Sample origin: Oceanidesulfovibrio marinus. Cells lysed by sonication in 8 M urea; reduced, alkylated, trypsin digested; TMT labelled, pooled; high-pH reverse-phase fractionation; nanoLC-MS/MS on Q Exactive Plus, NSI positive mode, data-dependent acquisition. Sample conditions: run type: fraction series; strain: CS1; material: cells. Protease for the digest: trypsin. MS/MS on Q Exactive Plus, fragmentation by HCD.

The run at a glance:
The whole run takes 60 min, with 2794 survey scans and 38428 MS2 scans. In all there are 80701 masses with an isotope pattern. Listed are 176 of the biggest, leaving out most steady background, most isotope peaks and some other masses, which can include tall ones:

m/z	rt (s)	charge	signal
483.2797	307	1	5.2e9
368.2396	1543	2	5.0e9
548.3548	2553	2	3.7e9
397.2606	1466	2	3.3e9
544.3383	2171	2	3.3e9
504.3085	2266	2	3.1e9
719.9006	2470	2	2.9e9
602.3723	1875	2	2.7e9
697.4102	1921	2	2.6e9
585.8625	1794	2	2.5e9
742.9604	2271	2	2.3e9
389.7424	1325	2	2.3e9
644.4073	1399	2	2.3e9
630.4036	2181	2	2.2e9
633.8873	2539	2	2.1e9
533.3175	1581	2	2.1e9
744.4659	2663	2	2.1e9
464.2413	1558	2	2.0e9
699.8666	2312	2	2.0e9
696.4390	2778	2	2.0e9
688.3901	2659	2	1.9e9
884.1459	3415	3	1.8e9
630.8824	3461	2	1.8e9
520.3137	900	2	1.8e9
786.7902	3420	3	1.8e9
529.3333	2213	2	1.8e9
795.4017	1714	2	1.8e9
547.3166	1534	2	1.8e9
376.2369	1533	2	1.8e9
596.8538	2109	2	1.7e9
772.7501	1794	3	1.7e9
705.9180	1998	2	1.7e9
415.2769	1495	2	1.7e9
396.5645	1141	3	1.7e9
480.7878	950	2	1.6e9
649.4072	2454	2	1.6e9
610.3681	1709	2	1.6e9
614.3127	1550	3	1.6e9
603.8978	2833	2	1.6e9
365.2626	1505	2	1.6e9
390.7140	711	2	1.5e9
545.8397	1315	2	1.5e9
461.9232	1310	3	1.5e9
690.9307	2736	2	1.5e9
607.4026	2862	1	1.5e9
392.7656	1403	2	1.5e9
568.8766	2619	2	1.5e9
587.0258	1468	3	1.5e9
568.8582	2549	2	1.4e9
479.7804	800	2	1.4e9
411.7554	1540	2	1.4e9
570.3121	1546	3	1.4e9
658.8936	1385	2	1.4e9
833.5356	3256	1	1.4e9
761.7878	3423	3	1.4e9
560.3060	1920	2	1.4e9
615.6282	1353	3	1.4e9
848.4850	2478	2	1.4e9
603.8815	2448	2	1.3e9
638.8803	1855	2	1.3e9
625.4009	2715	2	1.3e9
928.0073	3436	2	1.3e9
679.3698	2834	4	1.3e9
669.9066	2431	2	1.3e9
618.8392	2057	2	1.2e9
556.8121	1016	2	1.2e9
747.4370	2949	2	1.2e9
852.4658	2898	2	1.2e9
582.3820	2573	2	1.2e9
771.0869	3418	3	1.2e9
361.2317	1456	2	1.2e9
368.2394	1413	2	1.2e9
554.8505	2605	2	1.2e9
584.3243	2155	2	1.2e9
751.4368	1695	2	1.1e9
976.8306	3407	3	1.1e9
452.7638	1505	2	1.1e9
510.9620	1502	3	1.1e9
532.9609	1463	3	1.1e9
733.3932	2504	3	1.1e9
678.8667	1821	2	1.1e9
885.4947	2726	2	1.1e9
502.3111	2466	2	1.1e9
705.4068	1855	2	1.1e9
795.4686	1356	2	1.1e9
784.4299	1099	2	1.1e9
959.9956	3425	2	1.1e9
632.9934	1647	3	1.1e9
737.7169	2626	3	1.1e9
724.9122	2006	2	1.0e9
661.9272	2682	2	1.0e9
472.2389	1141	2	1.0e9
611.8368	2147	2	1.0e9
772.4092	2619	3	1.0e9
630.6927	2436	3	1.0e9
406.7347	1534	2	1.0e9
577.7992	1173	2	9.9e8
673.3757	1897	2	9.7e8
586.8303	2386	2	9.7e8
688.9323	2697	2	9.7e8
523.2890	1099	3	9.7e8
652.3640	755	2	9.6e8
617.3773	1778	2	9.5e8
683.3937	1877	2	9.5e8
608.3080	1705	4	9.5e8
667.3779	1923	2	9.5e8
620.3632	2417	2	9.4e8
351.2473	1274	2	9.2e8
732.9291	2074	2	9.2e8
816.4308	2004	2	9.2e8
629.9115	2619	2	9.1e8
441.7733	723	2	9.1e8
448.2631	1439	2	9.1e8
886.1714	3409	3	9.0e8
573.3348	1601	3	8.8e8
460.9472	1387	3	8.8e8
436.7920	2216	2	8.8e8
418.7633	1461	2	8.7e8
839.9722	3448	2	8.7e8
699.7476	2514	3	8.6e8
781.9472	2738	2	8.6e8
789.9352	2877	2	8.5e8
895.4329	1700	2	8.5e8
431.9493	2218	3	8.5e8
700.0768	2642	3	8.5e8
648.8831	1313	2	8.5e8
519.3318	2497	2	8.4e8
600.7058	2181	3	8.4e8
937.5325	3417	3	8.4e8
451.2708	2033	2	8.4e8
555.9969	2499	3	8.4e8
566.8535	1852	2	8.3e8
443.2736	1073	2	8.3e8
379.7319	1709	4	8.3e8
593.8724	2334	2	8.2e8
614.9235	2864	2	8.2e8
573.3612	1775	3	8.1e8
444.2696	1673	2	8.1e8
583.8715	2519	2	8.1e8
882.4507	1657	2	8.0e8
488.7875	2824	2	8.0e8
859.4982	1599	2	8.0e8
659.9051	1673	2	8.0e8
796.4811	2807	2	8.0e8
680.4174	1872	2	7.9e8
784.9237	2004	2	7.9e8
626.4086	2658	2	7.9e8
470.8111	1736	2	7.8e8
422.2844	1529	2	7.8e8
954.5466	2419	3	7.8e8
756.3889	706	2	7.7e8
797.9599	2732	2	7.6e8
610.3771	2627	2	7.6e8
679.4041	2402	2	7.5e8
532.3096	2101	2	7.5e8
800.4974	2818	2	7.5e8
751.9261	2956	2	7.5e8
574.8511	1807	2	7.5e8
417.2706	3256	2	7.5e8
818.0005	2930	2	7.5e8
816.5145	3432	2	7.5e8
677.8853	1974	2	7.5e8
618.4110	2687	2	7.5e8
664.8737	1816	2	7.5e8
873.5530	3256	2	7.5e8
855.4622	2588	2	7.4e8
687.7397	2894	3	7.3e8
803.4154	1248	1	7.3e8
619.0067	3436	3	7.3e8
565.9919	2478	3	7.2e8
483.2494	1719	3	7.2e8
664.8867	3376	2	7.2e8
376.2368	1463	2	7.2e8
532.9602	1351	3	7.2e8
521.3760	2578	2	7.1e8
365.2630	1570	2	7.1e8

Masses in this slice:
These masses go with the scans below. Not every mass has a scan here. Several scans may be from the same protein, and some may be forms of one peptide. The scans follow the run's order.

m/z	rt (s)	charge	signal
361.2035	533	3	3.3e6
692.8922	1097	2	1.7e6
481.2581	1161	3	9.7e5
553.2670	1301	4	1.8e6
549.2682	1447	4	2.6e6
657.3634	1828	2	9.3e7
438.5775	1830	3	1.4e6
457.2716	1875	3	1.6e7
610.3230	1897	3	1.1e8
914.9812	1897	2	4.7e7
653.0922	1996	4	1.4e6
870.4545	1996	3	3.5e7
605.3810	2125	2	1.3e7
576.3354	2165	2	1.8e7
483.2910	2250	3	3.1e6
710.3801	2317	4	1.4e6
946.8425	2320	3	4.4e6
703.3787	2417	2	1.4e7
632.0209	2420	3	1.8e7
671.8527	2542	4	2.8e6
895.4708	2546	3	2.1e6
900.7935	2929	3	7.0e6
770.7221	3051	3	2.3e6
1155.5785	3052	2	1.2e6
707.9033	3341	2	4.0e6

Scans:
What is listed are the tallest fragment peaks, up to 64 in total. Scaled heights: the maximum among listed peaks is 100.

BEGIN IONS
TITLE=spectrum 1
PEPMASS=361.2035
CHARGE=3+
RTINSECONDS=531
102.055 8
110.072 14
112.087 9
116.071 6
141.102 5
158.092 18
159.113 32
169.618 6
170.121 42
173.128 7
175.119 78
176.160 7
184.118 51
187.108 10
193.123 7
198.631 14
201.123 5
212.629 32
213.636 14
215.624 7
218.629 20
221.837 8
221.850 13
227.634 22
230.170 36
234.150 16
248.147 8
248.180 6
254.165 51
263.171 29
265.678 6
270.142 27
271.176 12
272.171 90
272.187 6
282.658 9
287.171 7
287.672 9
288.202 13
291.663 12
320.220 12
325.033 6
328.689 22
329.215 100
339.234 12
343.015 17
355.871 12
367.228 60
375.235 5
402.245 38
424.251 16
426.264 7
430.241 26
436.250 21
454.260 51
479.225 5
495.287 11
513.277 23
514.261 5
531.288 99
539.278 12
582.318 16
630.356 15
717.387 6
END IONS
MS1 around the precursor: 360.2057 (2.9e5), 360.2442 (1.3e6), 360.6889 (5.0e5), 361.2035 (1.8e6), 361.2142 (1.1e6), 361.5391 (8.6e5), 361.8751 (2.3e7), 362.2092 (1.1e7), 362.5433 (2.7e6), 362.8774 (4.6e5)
Labelled peaks: 110.072 = immonium H, 112.087 = immonium R-NH3, 158.092 = y1-NH3, 175.119 = y1, 184.118 = b1²⁺, 212.629 = b2²⁺, 230.170 = whole tag, 248.147 = b3²⁺, 272.171 = y2, 282.658 = b4-H2O²⁺, 291.663 = b4²⁺, 339.234 = a1, 367.228 = b1, 424.251 = b2, 495.287 = b3, 582.318 = b4
Top hit: [+229.1629]-HGASLDPR
Estimated probability: 95%
Likely interfering peptide: [+229.1629]-HSVENLR (3+, m/z 361.88): 288.202 = y2, 402.245 = y3, 454.260 = b2, 531.288 = y4, 630.356 = y5, 717.387 = y6

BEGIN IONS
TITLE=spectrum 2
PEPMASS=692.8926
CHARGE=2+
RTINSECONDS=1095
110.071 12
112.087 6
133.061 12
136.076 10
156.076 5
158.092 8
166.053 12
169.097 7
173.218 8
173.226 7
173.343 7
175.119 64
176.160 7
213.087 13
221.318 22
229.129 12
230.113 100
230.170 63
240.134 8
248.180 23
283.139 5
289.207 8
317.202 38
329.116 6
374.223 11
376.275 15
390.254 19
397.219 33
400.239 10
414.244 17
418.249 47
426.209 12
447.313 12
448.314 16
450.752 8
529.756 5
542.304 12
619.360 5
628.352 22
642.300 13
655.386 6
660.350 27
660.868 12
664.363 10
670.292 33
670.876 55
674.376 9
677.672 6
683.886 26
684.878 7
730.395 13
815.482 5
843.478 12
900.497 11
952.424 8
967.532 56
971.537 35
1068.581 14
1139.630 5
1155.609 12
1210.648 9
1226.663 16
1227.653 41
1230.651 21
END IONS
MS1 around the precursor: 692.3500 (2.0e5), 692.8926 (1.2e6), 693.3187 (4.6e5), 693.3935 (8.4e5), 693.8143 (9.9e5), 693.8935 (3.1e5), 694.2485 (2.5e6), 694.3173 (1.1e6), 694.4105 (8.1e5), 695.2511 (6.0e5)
Labelled peaks: 112.087 = immonium R-NH3, 158.092 = y1-NH3, 175.119 = y1, 229.129 = y2-NH3, 230.170 = whole tag, 240.134 = internal APA, 289.207 = a1, 317.202 = b1, 390.254 = a2, 397.219 = y4-NH3, 400.239 = b2-H2O, 414.244 = y4, 418.249 = b2, 542.304 = y6, 655.386 = y7, 683.886 = precursor-H2O²⁺, 730.395 = b5, 815.482 = a6, 843.478 = b6, 900.497 = b7, 967.532 = y10, 971.537 = b8, 1068.581 = b9, 1139.630 = b10, 1210.648 = b11
Top hit: [+229.1629]-STPTNIGAPAAR
Estimated probability: 99%

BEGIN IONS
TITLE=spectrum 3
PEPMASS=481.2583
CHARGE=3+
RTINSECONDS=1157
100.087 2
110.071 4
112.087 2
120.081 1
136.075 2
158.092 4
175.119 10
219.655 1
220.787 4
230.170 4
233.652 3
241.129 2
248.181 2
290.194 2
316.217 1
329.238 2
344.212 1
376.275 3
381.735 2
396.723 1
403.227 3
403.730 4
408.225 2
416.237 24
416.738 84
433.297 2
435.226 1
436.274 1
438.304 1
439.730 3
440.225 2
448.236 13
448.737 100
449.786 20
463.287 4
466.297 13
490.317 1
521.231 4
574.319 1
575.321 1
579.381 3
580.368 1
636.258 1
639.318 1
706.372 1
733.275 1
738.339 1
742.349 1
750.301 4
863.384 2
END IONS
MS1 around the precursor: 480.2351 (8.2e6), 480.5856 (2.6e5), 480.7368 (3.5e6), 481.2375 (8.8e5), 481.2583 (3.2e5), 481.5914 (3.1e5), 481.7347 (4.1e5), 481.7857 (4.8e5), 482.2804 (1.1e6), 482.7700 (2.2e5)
Labelled peaks: 110.071 = immonium H, 112.087 = immonium R-NH3, 158.092 = y1-NH3, 175.119 = y1, 230.170 = whole tag, 233.652 = b2²⁺, 290.194 = b3²⁺, 329.238 = b1, 438.304 = a2, 466.297 = b2, 521.231 = y5, 579.381 = b3, 636.258 = y6, 733.275 = y7-NH3, 750.301 = y7, 863.384 = y8
Top hit: [+229.1629]-VHILNN[+0.9840]GSSDR
Estimated probability: 99%

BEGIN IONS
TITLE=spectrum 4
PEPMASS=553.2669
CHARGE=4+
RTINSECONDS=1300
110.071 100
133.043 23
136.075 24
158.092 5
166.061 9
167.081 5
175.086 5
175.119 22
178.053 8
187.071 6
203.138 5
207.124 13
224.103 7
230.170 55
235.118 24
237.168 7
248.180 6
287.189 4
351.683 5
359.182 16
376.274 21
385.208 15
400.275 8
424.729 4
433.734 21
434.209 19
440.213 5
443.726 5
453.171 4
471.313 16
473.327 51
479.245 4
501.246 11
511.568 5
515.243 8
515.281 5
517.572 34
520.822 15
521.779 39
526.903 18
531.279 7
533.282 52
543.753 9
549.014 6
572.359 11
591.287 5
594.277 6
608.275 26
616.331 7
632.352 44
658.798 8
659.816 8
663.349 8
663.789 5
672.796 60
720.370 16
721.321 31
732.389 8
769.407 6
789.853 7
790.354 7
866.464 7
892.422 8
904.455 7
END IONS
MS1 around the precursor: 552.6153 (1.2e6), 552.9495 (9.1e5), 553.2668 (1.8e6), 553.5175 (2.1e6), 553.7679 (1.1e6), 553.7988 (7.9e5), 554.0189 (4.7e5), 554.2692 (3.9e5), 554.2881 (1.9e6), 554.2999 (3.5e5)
Labelled peaks: 110.071 = immonium H, 133.043 = immonium C(cam), 158.092 = y1-NH3, 175.119 = y1, 187.071 = internal GE, 207.124 = internal PH-CO, 230.170 = whole tag, 235.118 = internal PH, 287.189 = b1, 359.182 = y2-H2O, 385.208 = y6²⁺, 400.275 = b2, 433.734 = y7²⁺, 434.209 = y3, 440.213 = y11³⁺, 453.171 = internal HGEE, 471.313 = b3, 515.243 = b7²⁺, 526.903 = b12³⁺, 533.282 = y4, 543.753 = b8²⁺, 572.359 = b4, 591.287 = y10²⁺, 608.275 = b9²⁺, 632.352 = y5, 659.816 = y11²⁺, 663.789 = b10-H2O²⁺, 672.796 = b10²⁺, 721.321 = b11²⁺, 732.389 = b5, 769.407 = y6, 789.853 = b12²⁺, 790.354 = b12²⁺ M+1, 866.464 = y7, 892.422 = b6
Top hit: [+229.1629]-GLATC[+57.0215]C[+57.0215]HGEEPHVVGW[+15.9949]R
Estimated probability: 75%
Runners-up: something else (25%)

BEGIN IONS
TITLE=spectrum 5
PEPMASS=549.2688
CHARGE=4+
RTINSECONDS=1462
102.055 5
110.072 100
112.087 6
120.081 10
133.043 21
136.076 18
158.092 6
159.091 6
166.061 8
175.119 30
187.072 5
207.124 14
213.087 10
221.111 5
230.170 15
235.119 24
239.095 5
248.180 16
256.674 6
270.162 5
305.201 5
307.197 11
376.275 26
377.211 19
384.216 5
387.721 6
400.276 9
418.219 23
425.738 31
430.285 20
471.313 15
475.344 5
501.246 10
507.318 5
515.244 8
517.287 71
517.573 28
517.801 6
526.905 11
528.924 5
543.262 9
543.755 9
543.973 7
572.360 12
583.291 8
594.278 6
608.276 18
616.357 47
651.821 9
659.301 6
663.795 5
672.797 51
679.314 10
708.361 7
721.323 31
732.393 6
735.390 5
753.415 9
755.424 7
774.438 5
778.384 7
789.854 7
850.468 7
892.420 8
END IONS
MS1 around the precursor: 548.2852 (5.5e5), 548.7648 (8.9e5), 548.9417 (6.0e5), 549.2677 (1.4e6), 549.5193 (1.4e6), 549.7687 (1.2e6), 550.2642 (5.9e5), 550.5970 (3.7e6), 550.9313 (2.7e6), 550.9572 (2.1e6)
Labelled peaks: 102.055 = immonium E, 110.072 = immonium H, 112.087 = immonium R-NH3, 133.043 = immonium C(cam), 158.092 = y1-NH3, 159.091 = immonium W, 175.119 = y1, 187.072 = internal GE, 207.124 = internal PH-CO, 230.170 = whole tag, 235.119 = internal PH, 377.211 = y6²⁺, 400.276 = b2, 418.219 = y3, 425.738 = y7²⁺, 471.313 = b3, 515.244 = b7²⁺, 517.287 = y4, 526.905 = b12³⁺, 543.755 = b8²⁺, 572.360 = b4, 583.291 = y10²⁺, 608.276 = b9²⁺, 616.357 = y5, 651.821 = y11²⁺, 663.795 = b10-H2O²⁺, 672.797 = b10²⁺, 721.323 = b11²⁺, 732.393 = b5, 753.415 = y6, 789.854 = b12²⁺, 850.468 = y7, 892.420 = b6
Top hit: [+229.1629]-GLATC[+57.0215]C[+57.0215]HGEEPHVVGWR
Estimated probability: 99%

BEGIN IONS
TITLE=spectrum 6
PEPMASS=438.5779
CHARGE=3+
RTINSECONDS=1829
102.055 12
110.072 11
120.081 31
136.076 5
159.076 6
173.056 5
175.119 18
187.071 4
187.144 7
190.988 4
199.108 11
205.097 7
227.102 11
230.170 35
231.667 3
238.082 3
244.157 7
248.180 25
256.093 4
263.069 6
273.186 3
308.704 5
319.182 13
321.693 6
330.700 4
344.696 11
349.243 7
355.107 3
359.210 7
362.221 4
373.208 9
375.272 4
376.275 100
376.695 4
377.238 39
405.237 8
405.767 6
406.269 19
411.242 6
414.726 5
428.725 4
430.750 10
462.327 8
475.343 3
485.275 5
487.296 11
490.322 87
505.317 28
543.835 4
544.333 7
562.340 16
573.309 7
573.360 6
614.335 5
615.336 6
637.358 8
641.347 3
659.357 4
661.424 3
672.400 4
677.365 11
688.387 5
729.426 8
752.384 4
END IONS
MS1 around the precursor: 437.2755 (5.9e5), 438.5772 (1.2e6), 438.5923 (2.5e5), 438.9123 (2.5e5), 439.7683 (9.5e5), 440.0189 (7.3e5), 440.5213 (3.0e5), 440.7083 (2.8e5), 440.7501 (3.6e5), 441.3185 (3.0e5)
Labelled peaks: 102.055 = immonium E, 120.081 = immonium F, 159.076 = internal GE-CO, 173.056 = internal DG, 187.071 = internal GE, 230.170 = whole tag, 244.157 = y2-H2O²⁺, 263.069 = internal M[+15.9949]D, 349.243 = a1, 376.275 = y1, 377.238 = b1, 462.327 = a2, 490.322 = b2, 505.317 = y2, 544.333 = y3-H2O, 562.340 = y3, 573.360 = b3-CH4SO, 637.358 = b3, 659.357 = y4-H2O, 677.365 = y4, 688.387 = b4-CH4SO, 752.384 = b4
Top hit: [+229.1629]-FLM[+15.9949]DGEK[+229.1629]
Estimated probability: 99%

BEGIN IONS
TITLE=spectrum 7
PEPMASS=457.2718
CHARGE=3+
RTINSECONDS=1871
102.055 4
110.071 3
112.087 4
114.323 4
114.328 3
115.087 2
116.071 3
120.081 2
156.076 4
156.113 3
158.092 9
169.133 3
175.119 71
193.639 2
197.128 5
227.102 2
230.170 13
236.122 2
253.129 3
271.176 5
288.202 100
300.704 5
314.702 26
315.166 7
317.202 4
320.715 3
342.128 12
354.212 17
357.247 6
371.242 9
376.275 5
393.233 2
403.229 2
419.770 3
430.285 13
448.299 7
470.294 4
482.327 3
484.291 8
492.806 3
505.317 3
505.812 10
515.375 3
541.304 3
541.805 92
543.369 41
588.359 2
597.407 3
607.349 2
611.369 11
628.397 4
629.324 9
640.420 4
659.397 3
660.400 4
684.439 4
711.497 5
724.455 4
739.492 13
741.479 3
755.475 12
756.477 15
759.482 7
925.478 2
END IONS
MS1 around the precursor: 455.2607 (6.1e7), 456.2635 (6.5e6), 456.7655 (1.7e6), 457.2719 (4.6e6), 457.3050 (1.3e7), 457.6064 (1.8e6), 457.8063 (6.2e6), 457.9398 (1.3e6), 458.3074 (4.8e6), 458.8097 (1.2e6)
Labelled peaks: 102.055 = immonium E, 112.087 = immonium R-NH3, 158.092 = y1-NH3, 175.119 = y1, 193.639 = b1²⁺, 227.102 = internal PE, 230.170 = whole tag, 271.176 = y2-NH3, 288.202 = y2, 314.702 = b3²⁺, 315.166 = y5²⁺, 342.128 = internal PED, 371.242 = b4²⁺, 403.229 = y3, 419.770 = b5²⁺, 482.327 = b2-NH3, 484.291 = b6²⁺, 541.805 = b7²⁺, 611.369 = b3-NH3, 628.397 = b3, 629.324 = y5, 724.455 = b4-NH3, 741.479 = b4
Top hit: [+229.1629]-RLEIPEDLR
Estimated probability: 99%

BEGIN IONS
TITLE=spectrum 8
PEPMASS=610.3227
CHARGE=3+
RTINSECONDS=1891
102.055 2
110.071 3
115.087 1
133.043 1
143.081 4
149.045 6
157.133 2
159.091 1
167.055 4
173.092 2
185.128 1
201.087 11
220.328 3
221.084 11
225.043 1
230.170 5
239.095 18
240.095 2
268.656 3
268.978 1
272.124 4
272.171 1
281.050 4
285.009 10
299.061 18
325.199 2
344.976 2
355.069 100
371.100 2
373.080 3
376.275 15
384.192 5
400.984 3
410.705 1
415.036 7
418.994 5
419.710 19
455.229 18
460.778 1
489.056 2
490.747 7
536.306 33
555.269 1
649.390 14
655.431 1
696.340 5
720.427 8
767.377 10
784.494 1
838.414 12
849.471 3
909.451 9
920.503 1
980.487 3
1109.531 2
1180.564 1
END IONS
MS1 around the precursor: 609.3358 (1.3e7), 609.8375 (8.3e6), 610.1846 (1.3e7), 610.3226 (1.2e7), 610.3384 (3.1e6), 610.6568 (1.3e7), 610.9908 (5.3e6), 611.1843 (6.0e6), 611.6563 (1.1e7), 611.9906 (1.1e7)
Labelled peaks: 102.055 = immonium E, 133.043 = immonium C(cam), 230.170 = whole tag, 268.656 = y2²⁺, 272.124 = internal AAE, 325.199 = y3²⁺, 376.275 = y1, 536.306 = y2, 649.390 = y3, 696.340 = b4, 720.427 = y4, 767.377 = b5, 838.414 = b6, 849.471 = y5, 909.451 = b7, 920.503 = y6, 980.487 = b8, 1109.531 = b9, 1180.564 = b10
Top hit: [+229.1629]-YTSDAAAAEALC[+57.0215]K[+229.1629]
Estimated probability: 99%

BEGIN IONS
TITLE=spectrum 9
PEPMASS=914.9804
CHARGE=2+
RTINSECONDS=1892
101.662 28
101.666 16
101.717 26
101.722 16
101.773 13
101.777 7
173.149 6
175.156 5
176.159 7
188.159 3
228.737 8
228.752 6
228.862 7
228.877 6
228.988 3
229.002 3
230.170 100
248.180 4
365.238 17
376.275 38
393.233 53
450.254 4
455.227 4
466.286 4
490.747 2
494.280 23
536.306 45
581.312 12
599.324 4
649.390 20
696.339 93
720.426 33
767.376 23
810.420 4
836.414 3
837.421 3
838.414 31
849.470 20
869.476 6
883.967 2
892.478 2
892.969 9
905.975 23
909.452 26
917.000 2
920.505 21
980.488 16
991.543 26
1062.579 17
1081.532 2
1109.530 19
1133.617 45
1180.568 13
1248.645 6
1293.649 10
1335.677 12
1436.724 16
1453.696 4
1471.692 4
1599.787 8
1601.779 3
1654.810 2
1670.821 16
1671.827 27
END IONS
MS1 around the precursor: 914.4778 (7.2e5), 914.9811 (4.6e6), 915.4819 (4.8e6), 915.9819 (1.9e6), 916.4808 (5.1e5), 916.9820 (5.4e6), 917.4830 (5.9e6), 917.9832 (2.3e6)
Same neutral mass as scan 8, in a different charge state and at about the same time. Shared peaks include scan 8's b9, b10, y1, y2, y3, y4, y5 and y6.
Labelled peaks: 230.170 = whole tag, 365.238 = a1, 376.275 = y1, 393.233 = b1, 466.286 = a2, 494.280 = b2, 536.306 = y2, 581.312 = b3, 649.390 = y3, 696.339 = b4, 720.426 = y4, 767.376 = b5, 810.420 = a6, 838.414 = b6, 849.470 = y5, 905.975 = precursor-H2O²⁺, 909.452 = b7, 920.505 = y6, 980.488 = b8, 991.543 = y7, 1062.579 = y8, 1081.532 = a9, 1109.530 = b9, 1133.617 = y9, 1180.568 = b10, 1248.645 = y10, 1293.649 = b11, 1335.677 = y11, 1436.724 = y12
Top hit: [+229.1629]-YTSDAAAAEALC[+57.0215]K[+229.1629]
Estimated probability: 99%

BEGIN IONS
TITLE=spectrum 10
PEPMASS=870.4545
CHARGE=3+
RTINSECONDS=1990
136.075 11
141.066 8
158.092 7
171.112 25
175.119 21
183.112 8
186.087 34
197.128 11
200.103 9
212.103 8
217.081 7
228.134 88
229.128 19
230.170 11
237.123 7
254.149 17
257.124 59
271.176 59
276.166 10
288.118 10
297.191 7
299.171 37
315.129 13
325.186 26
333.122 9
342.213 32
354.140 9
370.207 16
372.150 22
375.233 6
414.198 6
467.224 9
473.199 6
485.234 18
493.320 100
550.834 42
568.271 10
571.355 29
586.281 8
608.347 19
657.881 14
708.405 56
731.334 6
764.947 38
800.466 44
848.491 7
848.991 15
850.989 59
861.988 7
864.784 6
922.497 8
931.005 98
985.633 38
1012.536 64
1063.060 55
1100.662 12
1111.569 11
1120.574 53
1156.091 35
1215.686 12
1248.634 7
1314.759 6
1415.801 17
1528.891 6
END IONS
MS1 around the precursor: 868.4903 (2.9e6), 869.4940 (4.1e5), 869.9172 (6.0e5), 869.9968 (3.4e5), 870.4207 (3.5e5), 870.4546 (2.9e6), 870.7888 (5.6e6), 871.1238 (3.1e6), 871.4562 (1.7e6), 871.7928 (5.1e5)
Labelled peaks: 136.075 = immonium Y, 158.092 = y1-NH3, 171.112 = b2, 175.119 = y1, 186.087 = internal GGA, 197.128 = internal PV, 200.103 = internal GAA, 217.081 = internal DT, 228.134 = b3, 230.170 = whole tag, 257.124 = internal GGAA, 271.176 = a4, 276.166 = y2, 288.118 = internal ADT, 299.171 = b4, 315.129 = internal GAAD, 333.122 = internal C[+57.0215]TA, 342.213 = a5, 370.207 = b5, 375.233 = y3, 467.224 = b6-H2O, 485.234 = b6, 493.320 = y7²⁺, 550.834 = y8²⁺, 568.271 = b7-H2O, 571.355 = y5, 586.281 = b7, 608.347 = y9²⁺, 657.881 = y10²⁺, 708.405 = y11²⁺, 731.334 = b8-H2O, 764.947 = y12²⁺, 800.466 = y13²⁺, 850.989 = y14²⁺, 922.497 = y15-NH3²⁺, 931.005 = y15²⁺, 985.633 = y7, 1012.536 = y16²⁺, 1063.060 = y17²⁺, 1100.662 = y8, 1111.569 = y18-H2O²⁺, 1120.574 = y18²⁺, 1156.091 = y19²⁺, 1215.686 = y9, 1248.634 = y22²⁺, 1314.759 = y10, 1415.801 = y11, 1528.891 = y12
Top hit: LGGAADTYC[+57.0215]TAITVDDGK[+229.1629]PVVTR
Estimated probability: 99%

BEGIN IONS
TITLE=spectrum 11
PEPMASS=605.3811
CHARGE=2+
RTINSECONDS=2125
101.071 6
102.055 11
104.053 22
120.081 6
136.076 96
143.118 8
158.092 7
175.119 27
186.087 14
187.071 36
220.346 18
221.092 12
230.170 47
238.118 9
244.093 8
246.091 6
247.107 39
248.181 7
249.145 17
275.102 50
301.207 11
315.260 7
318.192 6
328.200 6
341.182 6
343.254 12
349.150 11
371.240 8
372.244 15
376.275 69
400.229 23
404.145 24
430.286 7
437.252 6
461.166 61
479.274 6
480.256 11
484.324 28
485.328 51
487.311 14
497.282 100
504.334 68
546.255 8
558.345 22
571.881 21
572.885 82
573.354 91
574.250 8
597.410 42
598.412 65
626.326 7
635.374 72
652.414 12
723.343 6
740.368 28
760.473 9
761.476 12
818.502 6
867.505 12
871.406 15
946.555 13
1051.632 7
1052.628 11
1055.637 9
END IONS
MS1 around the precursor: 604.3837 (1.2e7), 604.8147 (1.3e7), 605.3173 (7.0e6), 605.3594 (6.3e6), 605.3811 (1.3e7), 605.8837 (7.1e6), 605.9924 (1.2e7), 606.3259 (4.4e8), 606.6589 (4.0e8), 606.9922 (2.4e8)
Labelled peaks: 101.071 = immonium Q, 158.092 = y1-NH3, 175.119 = y1, 230.170 = whole tag, 315.260 = a1, 328.200 = y3-NH3, 343.254 = b1, 430.286 = b2, 558.345 = b3, 652.414 = y6, 867.505 = y8
Top hit: [+229.1629]-LSQPPLGLR
Estimated probability: 45%
Runners-up: something else (55%)
Likely interfering peptide: [+229.1629]-AALIYGQMNEPPGAR (3+, m/z 606.33): 372.244 = b2, 400.229 = y4, 485.328 = b3, 497.282 = y5, 598.412 = b4, 626.326 = y6, 740.368 = y7, 761.476 = b5, 818.502 = b6, 871.406 = y8, 946.555 = b7

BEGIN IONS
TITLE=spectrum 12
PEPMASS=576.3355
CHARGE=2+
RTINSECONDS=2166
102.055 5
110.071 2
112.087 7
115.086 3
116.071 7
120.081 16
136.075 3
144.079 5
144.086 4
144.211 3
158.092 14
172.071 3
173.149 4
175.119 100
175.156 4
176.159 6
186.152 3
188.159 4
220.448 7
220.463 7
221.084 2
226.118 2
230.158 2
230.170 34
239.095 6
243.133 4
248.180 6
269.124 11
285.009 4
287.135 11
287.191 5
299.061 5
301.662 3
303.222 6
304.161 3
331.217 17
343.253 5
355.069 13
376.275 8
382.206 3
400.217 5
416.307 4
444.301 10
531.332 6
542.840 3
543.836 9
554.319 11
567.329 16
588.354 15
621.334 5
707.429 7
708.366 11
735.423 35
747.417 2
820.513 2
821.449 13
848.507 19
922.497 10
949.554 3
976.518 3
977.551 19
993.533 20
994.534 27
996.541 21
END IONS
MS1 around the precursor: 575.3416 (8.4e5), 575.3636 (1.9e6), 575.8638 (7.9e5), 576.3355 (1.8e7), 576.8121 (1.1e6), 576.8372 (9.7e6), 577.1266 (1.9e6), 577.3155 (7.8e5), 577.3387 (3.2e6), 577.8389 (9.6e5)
Labelled peaks: 102.055 = immonium E, 112.087 = immonium R-NH3, 120.081 = immonium F, 158.092 = y1-NH3, 175.119 = y1, 230.170 = whole tag, 243.133 = internal LE, 287.135 = y2-NH3, 303.222 = a1, 304.161 = y2, 331.217 = b1, 400.217 = y3-NH3, 416.307 = a2, 444.301 = b2, 531.332 = b3, 567.329 = precursor-H2O²⁺, 588.354 = b4, 621.334 = y5, 707.429 = a5, 708.366 = y6, 735.423 = b5, 820.513 = a6, 821.449 = y7, 848.507 = b6, 949.554 = a7, 977.551 = b7
Top hit: [+229.1629]-TISGFLER
Estimated probability: 99%

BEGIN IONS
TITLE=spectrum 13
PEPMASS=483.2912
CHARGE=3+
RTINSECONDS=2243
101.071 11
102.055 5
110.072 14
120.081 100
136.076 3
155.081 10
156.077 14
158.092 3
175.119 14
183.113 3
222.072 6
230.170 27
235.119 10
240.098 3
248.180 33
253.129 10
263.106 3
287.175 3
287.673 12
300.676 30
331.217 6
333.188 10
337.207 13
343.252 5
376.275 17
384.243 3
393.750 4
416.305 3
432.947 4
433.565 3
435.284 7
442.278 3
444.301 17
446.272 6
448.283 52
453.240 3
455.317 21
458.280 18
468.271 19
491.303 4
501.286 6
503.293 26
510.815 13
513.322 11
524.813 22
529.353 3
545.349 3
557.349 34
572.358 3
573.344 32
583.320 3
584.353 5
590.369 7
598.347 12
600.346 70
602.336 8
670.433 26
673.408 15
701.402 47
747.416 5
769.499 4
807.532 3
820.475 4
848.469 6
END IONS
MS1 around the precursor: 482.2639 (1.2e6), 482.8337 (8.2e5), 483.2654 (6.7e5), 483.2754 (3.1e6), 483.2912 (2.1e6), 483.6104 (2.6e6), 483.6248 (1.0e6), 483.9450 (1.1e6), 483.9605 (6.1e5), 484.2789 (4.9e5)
Labelled peaks: nothing assigned
Top hit: unidentified

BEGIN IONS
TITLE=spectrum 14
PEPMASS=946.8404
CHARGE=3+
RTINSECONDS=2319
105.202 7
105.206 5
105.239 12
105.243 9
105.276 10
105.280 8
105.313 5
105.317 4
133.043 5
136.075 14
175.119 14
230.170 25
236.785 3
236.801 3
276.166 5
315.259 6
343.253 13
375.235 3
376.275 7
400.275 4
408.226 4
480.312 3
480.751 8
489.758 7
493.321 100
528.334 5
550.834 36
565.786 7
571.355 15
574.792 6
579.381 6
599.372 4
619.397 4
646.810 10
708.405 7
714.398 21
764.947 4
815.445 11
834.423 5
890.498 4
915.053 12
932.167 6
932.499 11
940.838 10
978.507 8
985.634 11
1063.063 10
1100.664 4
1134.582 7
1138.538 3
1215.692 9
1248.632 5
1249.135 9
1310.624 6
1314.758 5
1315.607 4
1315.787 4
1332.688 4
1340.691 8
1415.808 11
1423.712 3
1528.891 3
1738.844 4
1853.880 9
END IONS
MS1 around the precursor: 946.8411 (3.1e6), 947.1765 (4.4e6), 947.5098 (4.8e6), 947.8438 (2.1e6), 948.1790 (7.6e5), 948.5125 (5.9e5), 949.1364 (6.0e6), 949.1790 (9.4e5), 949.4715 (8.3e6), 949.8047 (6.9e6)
Relative to scan 10, this peptide measures about 229.16 Da heavier. Shared peaks include that scan's y9, y10, y11, y11²⁺, y12, y12²⁺, y17²⁺ and y22²⁺. Moved by the same mass: that scan's b2 to 400.275, b4 to 528.334, b5 to 599.372, b6 to 714.398, b7 to 815.445.
Labelled peaks: 133.043 = immonium C(cam), 136.075 = immonium Y, 175.119 = y1, 230.170 = whole tag, 276.166 = y2, 315.259 = a1, 343.253 = b1, 375.235 = y3, 400.275 = b2, 493.321 = y7²⁺, 528.334 = b4, 550.834 = y8²⁺, 571.355 = y5, 599.372 = b5, 708.405 = y11²⁺, 714.398 = b6, 764.947 = y12²⁺, 815.445 = b7, 940.838 = precursor-H2O³⁺, 978.507 = b8, 985.634 = y7, 1063.063 = y17²⁺, 1100.664 = y8, 1134.582 = b18²⁺, 1138.538 = b9, 1215.692 = y9, 1248.632 = y22²⁺, 1249.135 = y22²⁺ M+1, 1310.624 = b11, 1314.758 = y10, 1332.688 = b22²⁺, 1415.808 = y11, 1423.712 = b12, 1528.891 = y12, 1738.844 = b15, 1853.880 = b16
Top hit: [+229.1629]-LGGAADTYC[+57.0215]TAITVDDGK[+229.1629]PVVTR
Estimated probability: 99%

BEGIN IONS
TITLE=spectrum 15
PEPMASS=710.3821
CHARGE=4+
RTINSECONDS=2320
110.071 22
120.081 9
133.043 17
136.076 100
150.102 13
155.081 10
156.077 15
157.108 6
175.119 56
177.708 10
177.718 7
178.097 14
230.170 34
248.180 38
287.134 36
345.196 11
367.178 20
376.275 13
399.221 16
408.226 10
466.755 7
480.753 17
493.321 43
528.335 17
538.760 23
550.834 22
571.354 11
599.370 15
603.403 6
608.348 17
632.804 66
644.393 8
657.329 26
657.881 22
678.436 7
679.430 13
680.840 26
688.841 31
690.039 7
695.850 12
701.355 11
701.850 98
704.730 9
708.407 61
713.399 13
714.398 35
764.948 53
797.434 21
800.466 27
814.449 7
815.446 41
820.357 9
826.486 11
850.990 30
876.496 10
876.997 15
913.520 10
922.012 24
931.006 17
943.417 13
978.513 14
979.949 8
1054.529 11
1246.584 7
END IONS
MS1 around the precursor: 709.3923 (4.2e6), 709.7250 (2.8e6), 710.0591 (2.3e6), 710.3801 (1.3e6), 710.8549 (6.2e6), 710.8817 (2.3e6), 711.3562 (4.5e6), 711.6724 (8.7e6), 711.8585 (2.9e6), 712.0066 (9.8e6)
The same neutral mass as scan 14, at another charge and at about the same time. Shared peaks include scan 14's b7, b8, y1, y5, y7²⁺, y8²⁺, y11²⁺ and y12²⁺.
Labelled peaks: 133.043 = immonium C(cam), 136.076 = immonium Y, 157.108 = y1-H2O, 175.119 = y1, 230.170 = whole tag, 493.321 = y7²⁺, 528.335 = b4, 550.834 = y8²⁺, 571.354 = y5, 599.370 = b5, 608.348 = y9²⁺, 657.881 = y10²⁺, 708.407 = y11²⁺, 714.398 = b6, 764.948 = y12²⁺, 797.434 = b7-H2O, 800.466 = y13²⁺, 815.446 = b7, 850.990 = y14²⁺, 931.006 = y15²⁺, 978.513 = b8
Top hit: [+229.1629]-LGGAADTYC[+57.0215]TAITVDDGK[+229.1629]PVVTR
Estimated probability: 99%

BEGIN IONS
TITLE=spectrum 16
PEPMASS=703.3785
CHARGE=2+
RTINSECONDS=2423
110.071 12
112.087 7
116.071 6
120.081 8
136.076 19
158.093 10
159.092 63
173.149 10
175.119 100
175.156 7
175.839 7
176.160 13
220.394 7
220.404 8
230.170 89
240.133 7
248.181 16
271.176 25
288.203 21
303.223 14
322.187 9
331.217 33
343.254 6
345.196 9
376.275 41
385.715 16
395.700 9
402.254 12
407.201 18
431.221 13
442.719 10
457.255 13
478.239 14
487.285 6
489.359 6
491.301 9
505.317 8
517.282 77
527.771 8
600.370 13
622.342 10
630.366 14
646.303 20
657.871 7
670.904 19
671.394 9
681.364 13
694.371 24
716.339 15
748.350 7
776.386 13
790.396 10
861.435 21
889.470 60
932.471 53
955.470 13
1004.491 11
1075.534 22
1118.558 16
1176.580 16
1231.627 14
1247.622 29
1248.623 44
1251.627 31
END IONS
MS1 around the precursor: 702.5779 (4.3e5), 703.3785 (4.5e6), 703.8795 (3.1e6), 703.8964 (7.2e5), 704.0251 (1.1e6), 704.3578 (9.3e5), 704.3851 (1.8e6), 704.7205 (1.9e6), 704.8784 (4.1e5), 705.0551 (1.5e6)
Labelled peaks: 112.087 = immonium R-NH3, 158.093 = y1-NH3, 159.092 = immonium W, 175.119 = y1, 230.170 = whole tag, 271.176 = y2-NH3, 288.203 = y2, 303.223 = a1, 331.217 = b1, 402.254 = b2, 457.255 = y3-NH3, 517.282 = b3, 630.366 = b4, 694.371 = precursor-H2O²⁺, 776.386 = y6, 790.396 = b5, 861.435 = b6, 889.470 = y7, 932.471 = b7, 1004.491 = y8, 1075.534 = y9, 1118.558 = b8, 1231.627 = b9
Top hit: [+229.1629]-TADIC[+57.0215]AAWLR
Estimated probability: 99%

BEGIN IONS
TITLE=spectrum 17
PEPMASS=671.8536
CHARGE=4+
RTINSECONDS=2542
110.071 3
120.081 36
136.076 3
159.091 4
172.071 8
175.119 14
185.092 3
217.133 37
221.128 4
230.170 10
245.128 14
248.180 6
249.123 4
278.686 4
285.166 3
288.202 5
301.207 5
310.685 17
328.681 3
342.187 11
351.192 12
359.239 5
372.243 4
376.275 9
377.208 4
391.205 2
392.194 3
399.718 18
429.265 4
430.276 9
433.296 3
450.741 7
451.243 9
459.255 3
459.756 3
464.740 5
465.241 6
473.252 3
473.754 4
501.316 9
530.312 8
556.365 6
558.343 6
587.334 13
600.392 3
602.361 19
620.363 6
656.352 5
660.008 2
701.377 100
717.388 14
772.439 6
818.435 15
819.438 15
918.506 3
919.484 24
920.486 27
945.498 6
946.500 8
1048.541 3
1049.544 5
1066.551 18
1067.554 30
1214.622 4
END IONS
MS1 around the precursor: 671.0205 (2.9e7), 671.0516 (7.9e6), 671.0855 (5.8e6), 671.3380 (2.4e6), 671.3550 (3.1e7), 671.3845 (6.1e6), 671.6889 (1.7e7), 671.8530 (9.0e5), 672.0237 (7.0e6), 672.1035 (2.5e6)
Labelled peaks: 120.081 = immonium F, 159.091 = immonium W, 230.170 = whole tag, 278.686 = y3-CH4SO²⁺, 301.207 = b1, 310.685 = y3²⁺, 376.275 = y1, 556.365 = y3-CH4SO, 600.392 = b4, 620.363 = y3, 772.439 = b6
Top hit: [+229.1629]-ASLVGDFN[+0.9840]DWDK[+229.1629]DAAPM[+15.9949]K[+229.1629]
Estimated probability: 40%
Runners-up: something else (60%)

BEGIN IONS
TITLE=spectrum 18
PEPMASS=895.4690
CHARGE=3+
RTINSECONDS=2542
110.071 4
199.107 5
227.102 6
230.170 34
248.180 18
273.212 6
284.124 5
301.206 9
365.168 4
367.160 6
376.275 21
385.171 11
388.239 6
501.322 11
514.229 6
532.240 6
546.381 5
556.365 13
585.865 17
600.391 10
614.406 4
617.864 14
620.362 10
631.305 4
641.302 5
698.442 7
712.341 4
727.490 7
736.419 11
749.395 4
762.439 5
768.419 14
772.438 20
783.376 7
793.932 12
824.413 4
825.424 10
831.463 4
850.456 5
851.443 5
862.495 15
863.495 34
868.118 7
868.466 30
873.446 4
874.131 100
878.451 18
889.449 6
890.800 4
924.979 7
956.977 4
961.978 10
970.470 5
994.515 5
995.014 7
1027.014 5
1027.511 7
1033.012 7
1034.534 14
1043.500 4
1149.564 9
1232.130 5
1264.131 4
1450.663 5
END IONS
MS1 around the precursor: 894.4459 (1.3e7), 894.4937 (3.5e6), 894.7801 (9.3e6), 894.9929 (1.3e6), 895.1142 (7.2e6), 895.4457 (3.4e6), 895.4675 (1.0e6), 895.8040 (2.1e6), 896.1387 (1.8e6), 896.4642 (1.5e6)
Labelled peaks: 230.170 = whole tag, 273.212 = a1, 301.206 = b1, 376.275 = y1, 388.239 = b2, 501.322 = b3, 556.365 = y3-CH4SO, 585.865 = y7-CH4SO²⁺, 600.391 = b4, 617.864 = y7²⁺, 620.362 = y3, 698.442 = y5-CH4SO, 736.419 = y9-CH4SO²⁺, 762.439 = y5, 768.419 = y9²⁺, 772.438 = b6, 874.131 = precursor-CH4SO³⁺, 924.979 = y12-CH4SO²⁺, 956.977 = y12²⁺, 961.978 = b13²⁺, 1033.012 = b15²⁺, 1034.534 = b8, 1149.564 = b9, 1450.663 = b11
Top hit: [+229.1629]-ASLVGDFN[+0.9840]DWDK[+229.1629]DAAPM[+15.9949]K[+229.1629]
Estimated probability: 98%

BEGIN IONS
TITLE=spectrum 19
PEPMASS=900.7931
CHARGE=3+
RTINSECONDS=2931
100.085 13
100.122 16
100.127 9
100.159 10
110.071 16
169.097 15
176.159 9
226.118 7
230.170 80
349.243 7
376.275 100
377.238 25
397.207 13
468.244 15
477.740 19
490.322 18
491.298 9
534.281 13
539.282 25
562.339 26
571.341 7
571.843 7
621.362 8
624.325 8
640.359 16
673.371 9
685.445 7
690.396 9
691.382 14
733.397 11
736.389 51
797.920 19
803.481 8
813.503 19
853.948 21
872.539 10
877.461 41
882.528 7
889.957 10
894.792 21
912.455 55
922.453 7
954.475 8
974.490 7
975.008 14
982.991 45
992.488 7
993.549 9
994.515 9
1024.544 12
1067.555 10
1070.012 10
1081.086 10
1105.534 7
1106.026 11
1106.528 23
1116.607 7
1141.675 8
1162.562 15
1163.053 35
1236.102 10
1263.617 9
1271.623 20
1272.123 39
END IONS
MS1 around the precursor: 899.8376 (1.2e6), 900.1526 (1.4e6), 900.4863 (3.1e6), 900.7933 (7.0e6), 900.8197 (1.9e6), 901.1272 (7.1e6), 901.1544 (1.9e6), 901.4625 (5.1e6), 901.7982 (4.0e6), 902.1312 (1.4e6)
Against scan 6, this peptide measures about 1386.65 Da heavier. Recurring here: that scan's b1, b2 and y1.
Labelled peaks: 230.170 = whole tag, 349.243 = a1, 376.275 = y1, 377.238 = b1, 490.322 = b2, 491.298 = y2, 562.339 = y3, 621.362 = b3, 640.359 = b7²⁺, 673.371 = y4-H2O, 691.382 = y4, 733.397 = b8²⁺, 736.389 = b4, 797.920 = b9²⁺, 877.461 = y5, 889.957 = y10²⁺, 894.792 = precursor-H2O³⁺, 912.455 = b11²⁺, 922.453 = b6, 954.475 = y11²⁺, 982.991 = y12²⁺, 992.488 = y6, 1070.012 = b13²⁺, 1105.534 = b14²⁺, 1106.026 = y14²⁺, 1106.528 = y7, 1162.562 = y15²⁺, 1163.053 = b15²⁺
Top hit: [+229.1629]-FLMDGEK[+229.1629]WENDWEADK[+229.1629]
Estimated probability: 99%

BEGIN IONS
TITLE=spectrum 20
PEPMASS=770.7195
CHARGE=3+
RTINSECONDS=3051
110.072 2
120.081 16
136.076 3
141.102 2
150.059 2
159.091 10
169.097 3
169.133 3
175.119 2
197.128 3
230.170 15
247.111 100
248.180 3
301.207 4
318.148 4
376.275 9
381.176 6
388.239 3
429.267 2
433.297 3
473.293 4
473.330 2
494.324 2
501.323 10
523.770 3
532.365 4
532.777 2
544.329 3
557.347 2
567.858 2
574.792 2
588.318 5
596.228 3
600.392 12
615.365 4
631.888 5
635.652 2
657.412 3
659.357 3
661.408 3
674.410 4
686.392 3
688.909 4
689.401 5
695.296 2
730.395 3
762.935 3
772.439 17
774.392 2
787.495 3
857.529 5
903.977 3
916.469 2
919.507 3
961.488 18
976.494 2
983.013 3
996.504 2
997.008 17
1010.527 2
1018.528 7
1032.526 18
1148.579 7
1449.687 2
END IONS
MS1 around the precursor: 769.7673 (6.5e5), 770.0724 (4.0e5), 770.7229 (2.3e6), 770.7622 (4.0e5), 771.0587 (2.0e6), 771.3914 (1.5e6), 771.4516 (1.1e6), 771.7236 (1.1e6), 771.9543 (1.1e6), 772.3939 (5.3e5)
Against scan 18, the neutral mass is about 374.25 Da lighter. Shared peaks include that scan's b1, b2, b3, b4 and b6.
Labelled peaks: 120.081 = immonium F, 141.102 = internal AP-CO, 150.059 = y1, 159.091 = immonium W, 169.097 = internal AP, 230.170 = whole tag, 247.111 = y2, 301.207 = b1, 318.148 = y3, 388.239 = b2, 473.293 = internal DK[+229.1629], 473.330 = a3, 501.323 = b3, 544.329 = internal K[+229.1629]DA, 588.318 = internal DK[+229.1629]D, 600.392 = b4, 615.365 = internal K[+229.1629]DAA, 657.412 = b5, 659.357 = internal DK[+229.1629]DA, 772.439 = b6, 774.392 = internal DWDK[+229.1629], 903.977 = b12²⁺, 919.507 = b7, 961.488 = b13²⁺, 976.494 = y7, 997.008 = b14²⁺, 1032.526 = b15²⁺, 1148.579 = b9, 1449.687 = b11
Top hit: [+229.1629]-ASLVGDFNDWDK[+229.1629]DAAPM
Estimated probability: 99%

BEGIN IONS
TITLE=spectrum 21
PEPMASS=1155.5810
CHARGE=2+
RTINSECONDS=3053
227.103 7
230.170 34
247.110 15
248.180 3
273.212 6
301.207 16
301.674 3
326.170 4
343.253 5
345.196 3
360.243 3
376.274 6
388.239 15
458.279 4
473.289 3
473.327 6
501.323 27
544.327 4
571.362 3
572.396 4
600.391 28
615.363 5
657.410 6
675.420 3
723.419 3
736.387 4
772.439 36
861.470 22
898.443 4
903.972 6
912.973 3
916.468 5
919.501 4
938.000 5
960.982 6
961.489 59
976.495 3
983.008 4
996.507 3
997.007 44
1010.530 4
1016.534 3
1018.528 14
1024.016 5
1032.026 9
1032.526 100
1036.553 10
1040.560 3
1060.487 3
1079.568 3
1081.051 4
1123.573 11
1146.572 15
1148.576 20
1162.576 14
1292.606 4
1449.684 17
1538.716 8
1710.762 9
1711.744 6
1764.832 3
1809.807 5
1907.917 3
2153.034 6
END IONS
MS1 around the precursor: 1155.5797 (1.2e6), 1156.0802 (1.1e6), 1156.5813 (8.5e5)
The same neutral mass as scan 20, in a different charge state and at about the same time. The peaks in common include scan 20's b9, b11, b12²⁺, b13²⁺, b14²⁺, b15²⁺, y2 and y7.
Labelled peaks: 230.170 = whole tag, 247.110 = y2, 273.212 = a1, 301.207 = b1, 360.243 = a2, 388.239 = b2, 473.289 = internal DK[+229.1629], 473.327 = a3, 501.323 = b3, 544.327 = internal K[+229.1629]DA, 572.396 = a4, 600.391 = b4, 615.363 = internal K[+229.1629]DAA, 657.410 = b5, 772.439 = b6, 861.470 = y6, 903.972 = b12²⁺, 919.501 = b7, 961.489 = b13²⁺, 976.495 = y7, 997.007 = b14²⁺, 1024.016 = b15-NH3²⁺, 1032.526 = b15²⁺, 1081.051 = b16²⁺, 1146.572 = precursor-H2O²⁺, 1148.576 = b9, 1162.576 = y8, 1449.684 = b11, 1538.716 = y11, 1710.762 = y13
Top hit: [+229.1629]-ASLVGDFNDWDK[+229.1629]DAAPM
Estimated probability: 99%

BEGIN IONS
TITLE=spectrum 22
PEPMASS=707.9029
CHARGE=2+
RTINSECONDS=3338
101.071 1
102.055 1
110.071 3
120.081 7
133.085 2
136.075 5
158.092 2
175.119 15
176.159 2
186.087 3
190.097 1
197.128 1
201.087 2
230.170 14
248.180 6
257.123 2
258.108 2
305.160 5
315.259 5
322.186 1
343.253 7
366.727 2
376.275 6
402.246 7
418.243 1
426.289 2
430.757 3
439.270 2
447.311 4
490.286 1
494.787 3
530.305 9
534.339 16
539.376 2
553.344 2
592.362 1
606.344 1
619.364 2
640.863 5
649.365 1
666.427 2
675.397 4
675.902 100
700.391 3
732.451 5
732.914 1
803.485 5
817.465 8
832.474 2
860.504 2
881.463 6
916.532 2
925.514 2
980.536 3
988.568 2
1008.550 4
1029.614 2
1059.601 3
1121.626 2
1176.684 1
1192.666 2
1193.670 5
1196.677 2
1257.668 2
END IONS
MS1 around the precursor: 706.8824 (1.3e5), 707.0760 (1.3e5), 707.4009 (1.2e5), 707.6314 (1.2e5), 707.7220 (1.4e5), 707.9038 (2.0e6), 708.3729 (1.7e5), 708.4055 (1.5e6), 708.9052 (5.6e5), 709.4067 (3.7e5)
Labelled peaks: 120.081 = immonium F, 136.075 = immonium Y, 158.092 = y1-NH3, 175.119 = y1, 230.170 = whole tag, 305.160 = y2-NH3, 315.259 = a1, 322.186 = y2, 343.253 = b1, 418.243 = y3-NH3, 426.289 = b2-CH4SO, 490.286 = b2, 534.339 = y4, 539.376 = b3-CH4SO, 649.365 = y5, 675.902 = precursor-CH4SO²⁺, 817.465 = b5-CH4SO, 881.463 = b5, 916.532 = b6-CH4SO, 925.514 = y7, 980.536 = b6, 1008.550 = y8-CH4SO, 1029.614 = b7-CH4SO, 1176.684 = b8-CH4SO
Top hit: [+229.1629]-LM[+15.9949]LYDVIFR
Estimated probability: 99%

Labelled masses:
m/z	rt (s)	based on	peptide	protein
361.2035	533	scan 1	[+229.1629]-HGASLDPR	Fmu (Sun) domain-containing protein (A0ABX6NHC5)
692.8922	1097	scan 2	[+229.1629]-STPTNIGAPAAR	Glycosyltransferase family 2 protein (A0ABX6NDY6)
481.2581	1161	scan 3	[+229.1629]-VHILNN[+0.9840]GSSDR	Glycosyltransferase family 2 protein (A0ABX6NDY6)
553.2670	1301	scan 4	[+229.1629]-GLATC[+57.0215]C[+57.0215]HGEEPHVVGW[+15.9949]R (uncertain)	Electron transfer flavoprotein subunit alpha (A0ABX6NFP0), if the peptide is right
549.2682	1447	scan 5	[+229.1629]-GLATC[+57.0215]C[+57.0215]HGEEPHVVGWR	Electron transfer flavoprotein subunit alpha (A0ABX6NFP0)
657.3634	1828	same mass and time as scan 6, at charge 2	[+229.1629]-FLM[+15.9949]DGEK[+229.1629]	Glycoside hydrolase (A0A6P1ZKJ4)
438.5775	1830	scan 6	[+229.1629]-FLM[+15.9949]DGEK[+229.1629]	Glycoside hydrolase (A0A6P1ZKJ4)
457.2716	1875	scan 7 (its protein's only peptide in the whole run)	[+229.1629]-RLEIPEDLR	Amidohydrolase (A0ABX6NJ18) (rests on one peptide)
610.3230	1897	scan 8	[+229.1629]-YTSDAAAAEALC[+57.0215]K[+229.1629]	Electron transfer flavoprotein subunit alpha (A0ABX6NFP0)
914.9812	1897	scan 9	[+229.1629]-YTSDAAAAEALC[+57.0215]K[+229.1629]	Electron transfer flavoprotein subunit alpha (A0ABX6NFP0)
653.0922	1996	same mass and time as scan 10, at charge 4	LGGAADTYC[+57.0215]TAITVDDGK[+229.1629]PVVTR	Electron transfer flavoprotein subunit alpha (A0ABX6NFP0)
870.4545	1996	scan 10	LGGAADTYC[+57.0215]TAITVDDGK[+229.1629]PVVTR	Electron transfer flavoprotein subunit alpha (A0ABX6NFP0)
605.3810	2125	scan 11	[+229.1629]-LSQPPLGLR (only a guess)	Fmu (Sun) domain-containing protein (A0ABX6NHC5), if the peptide is right
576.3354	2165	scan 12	[+229.1629]-TISGFLER	Fmu (Sun) domain-containing protein (A0ABX6NHC5)
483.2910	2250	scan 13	unlabelled	-
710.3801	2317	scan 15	[+229.1629]-LGGAADTYC[+57.0215]TAITVDDGK[+229.1629]PVVTR	Electron transfer flavoprotein subunit alpha (A0ABX6NFP0)
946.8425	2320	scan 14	[+229.1629]-LGGAADTYC[+57.0215]TAITVDDGK[+229.1629]PVVTR	Electron transfer flavoprotein subunit alpha (A0ABX6NFP0)
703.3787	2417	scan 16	[+229.1629]-TADIC[+57.0215]AAWLR	Glycosyltransferase family 2 protein (A0ABX6NDY6)
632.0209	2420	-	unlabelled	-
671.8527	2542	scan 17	[+229.1629]-ASLVGDFN[+0.9840]DWDK[+229.1629]DAAPM[+15.9949]K[+229.1629] (only a guess)	Glycoside hydrolase (A0A6P1ZKJ4), if the peptide is right
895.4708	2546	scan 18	[+229.1629]-ASLVGDFN[+0.9840]DWDK[+229.1629]DAAPM[+15.9949]K[+229.1629]	Glycoside hydrolase (A0A6P1ZKJ4)
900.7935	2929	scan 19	[+229.1629]-FLMDGEK[+229.1629]WENDWEADK[+229.1629]	Glycoside hydrolase (A0A6P1ZKJ4)
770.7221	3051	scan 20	[+229.1629]-ASLVGDFNDWDK[+229.1629]DAAPM	Glycoside hydrolase (A0A6P1ZKJ4)
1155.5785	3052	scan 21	[+229.1629]-ASLVGDFNDWDK[+229.1629]DAAPM	Glycoside hydrolase (A0A6P1ZKJ4)
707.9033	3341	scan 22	[+229.1629]-LM[+15.9949]LYDVIFR	Glycosyltransferase family 2 protein (A0ABX6NDY6)

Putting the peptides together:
- Scans 1 and 12: 2 peptides of Fmu (Sun) domain-containing protein (E8L03_14360, A0ABX6NHC5). These scans cover residues 48-55 and 417-424 of its 455 residues. Scan 11 may belong here too.
- Scans 2, 3, 16 and 22: 4 peptides of Glycosyltransferase family 2 protein (E8L03_04730, A0ABX6NDY6). These scans cover residues 252-260, 302-322 and 333-344 of its 559 residues.
- Scans 5, 8, 9, 10, 14 and 15: 3 peptides of Electron transfer flavoprotein subunit alpha (E8L03_08895, A0ABX6NFP0). These scans cover residues 75-87, 113-135 and 281-297 of its 339 residues. Scan 4 may belong here too.
- Scans 6, 18, 19, 20 and 21: 4 peptides of Glycoside hydrolase (DQK91_09300, A0A6P1ZKJ4). These scans cover residues 31-48 and 71-86 of its 102 residues. Scan 17 may belong here too.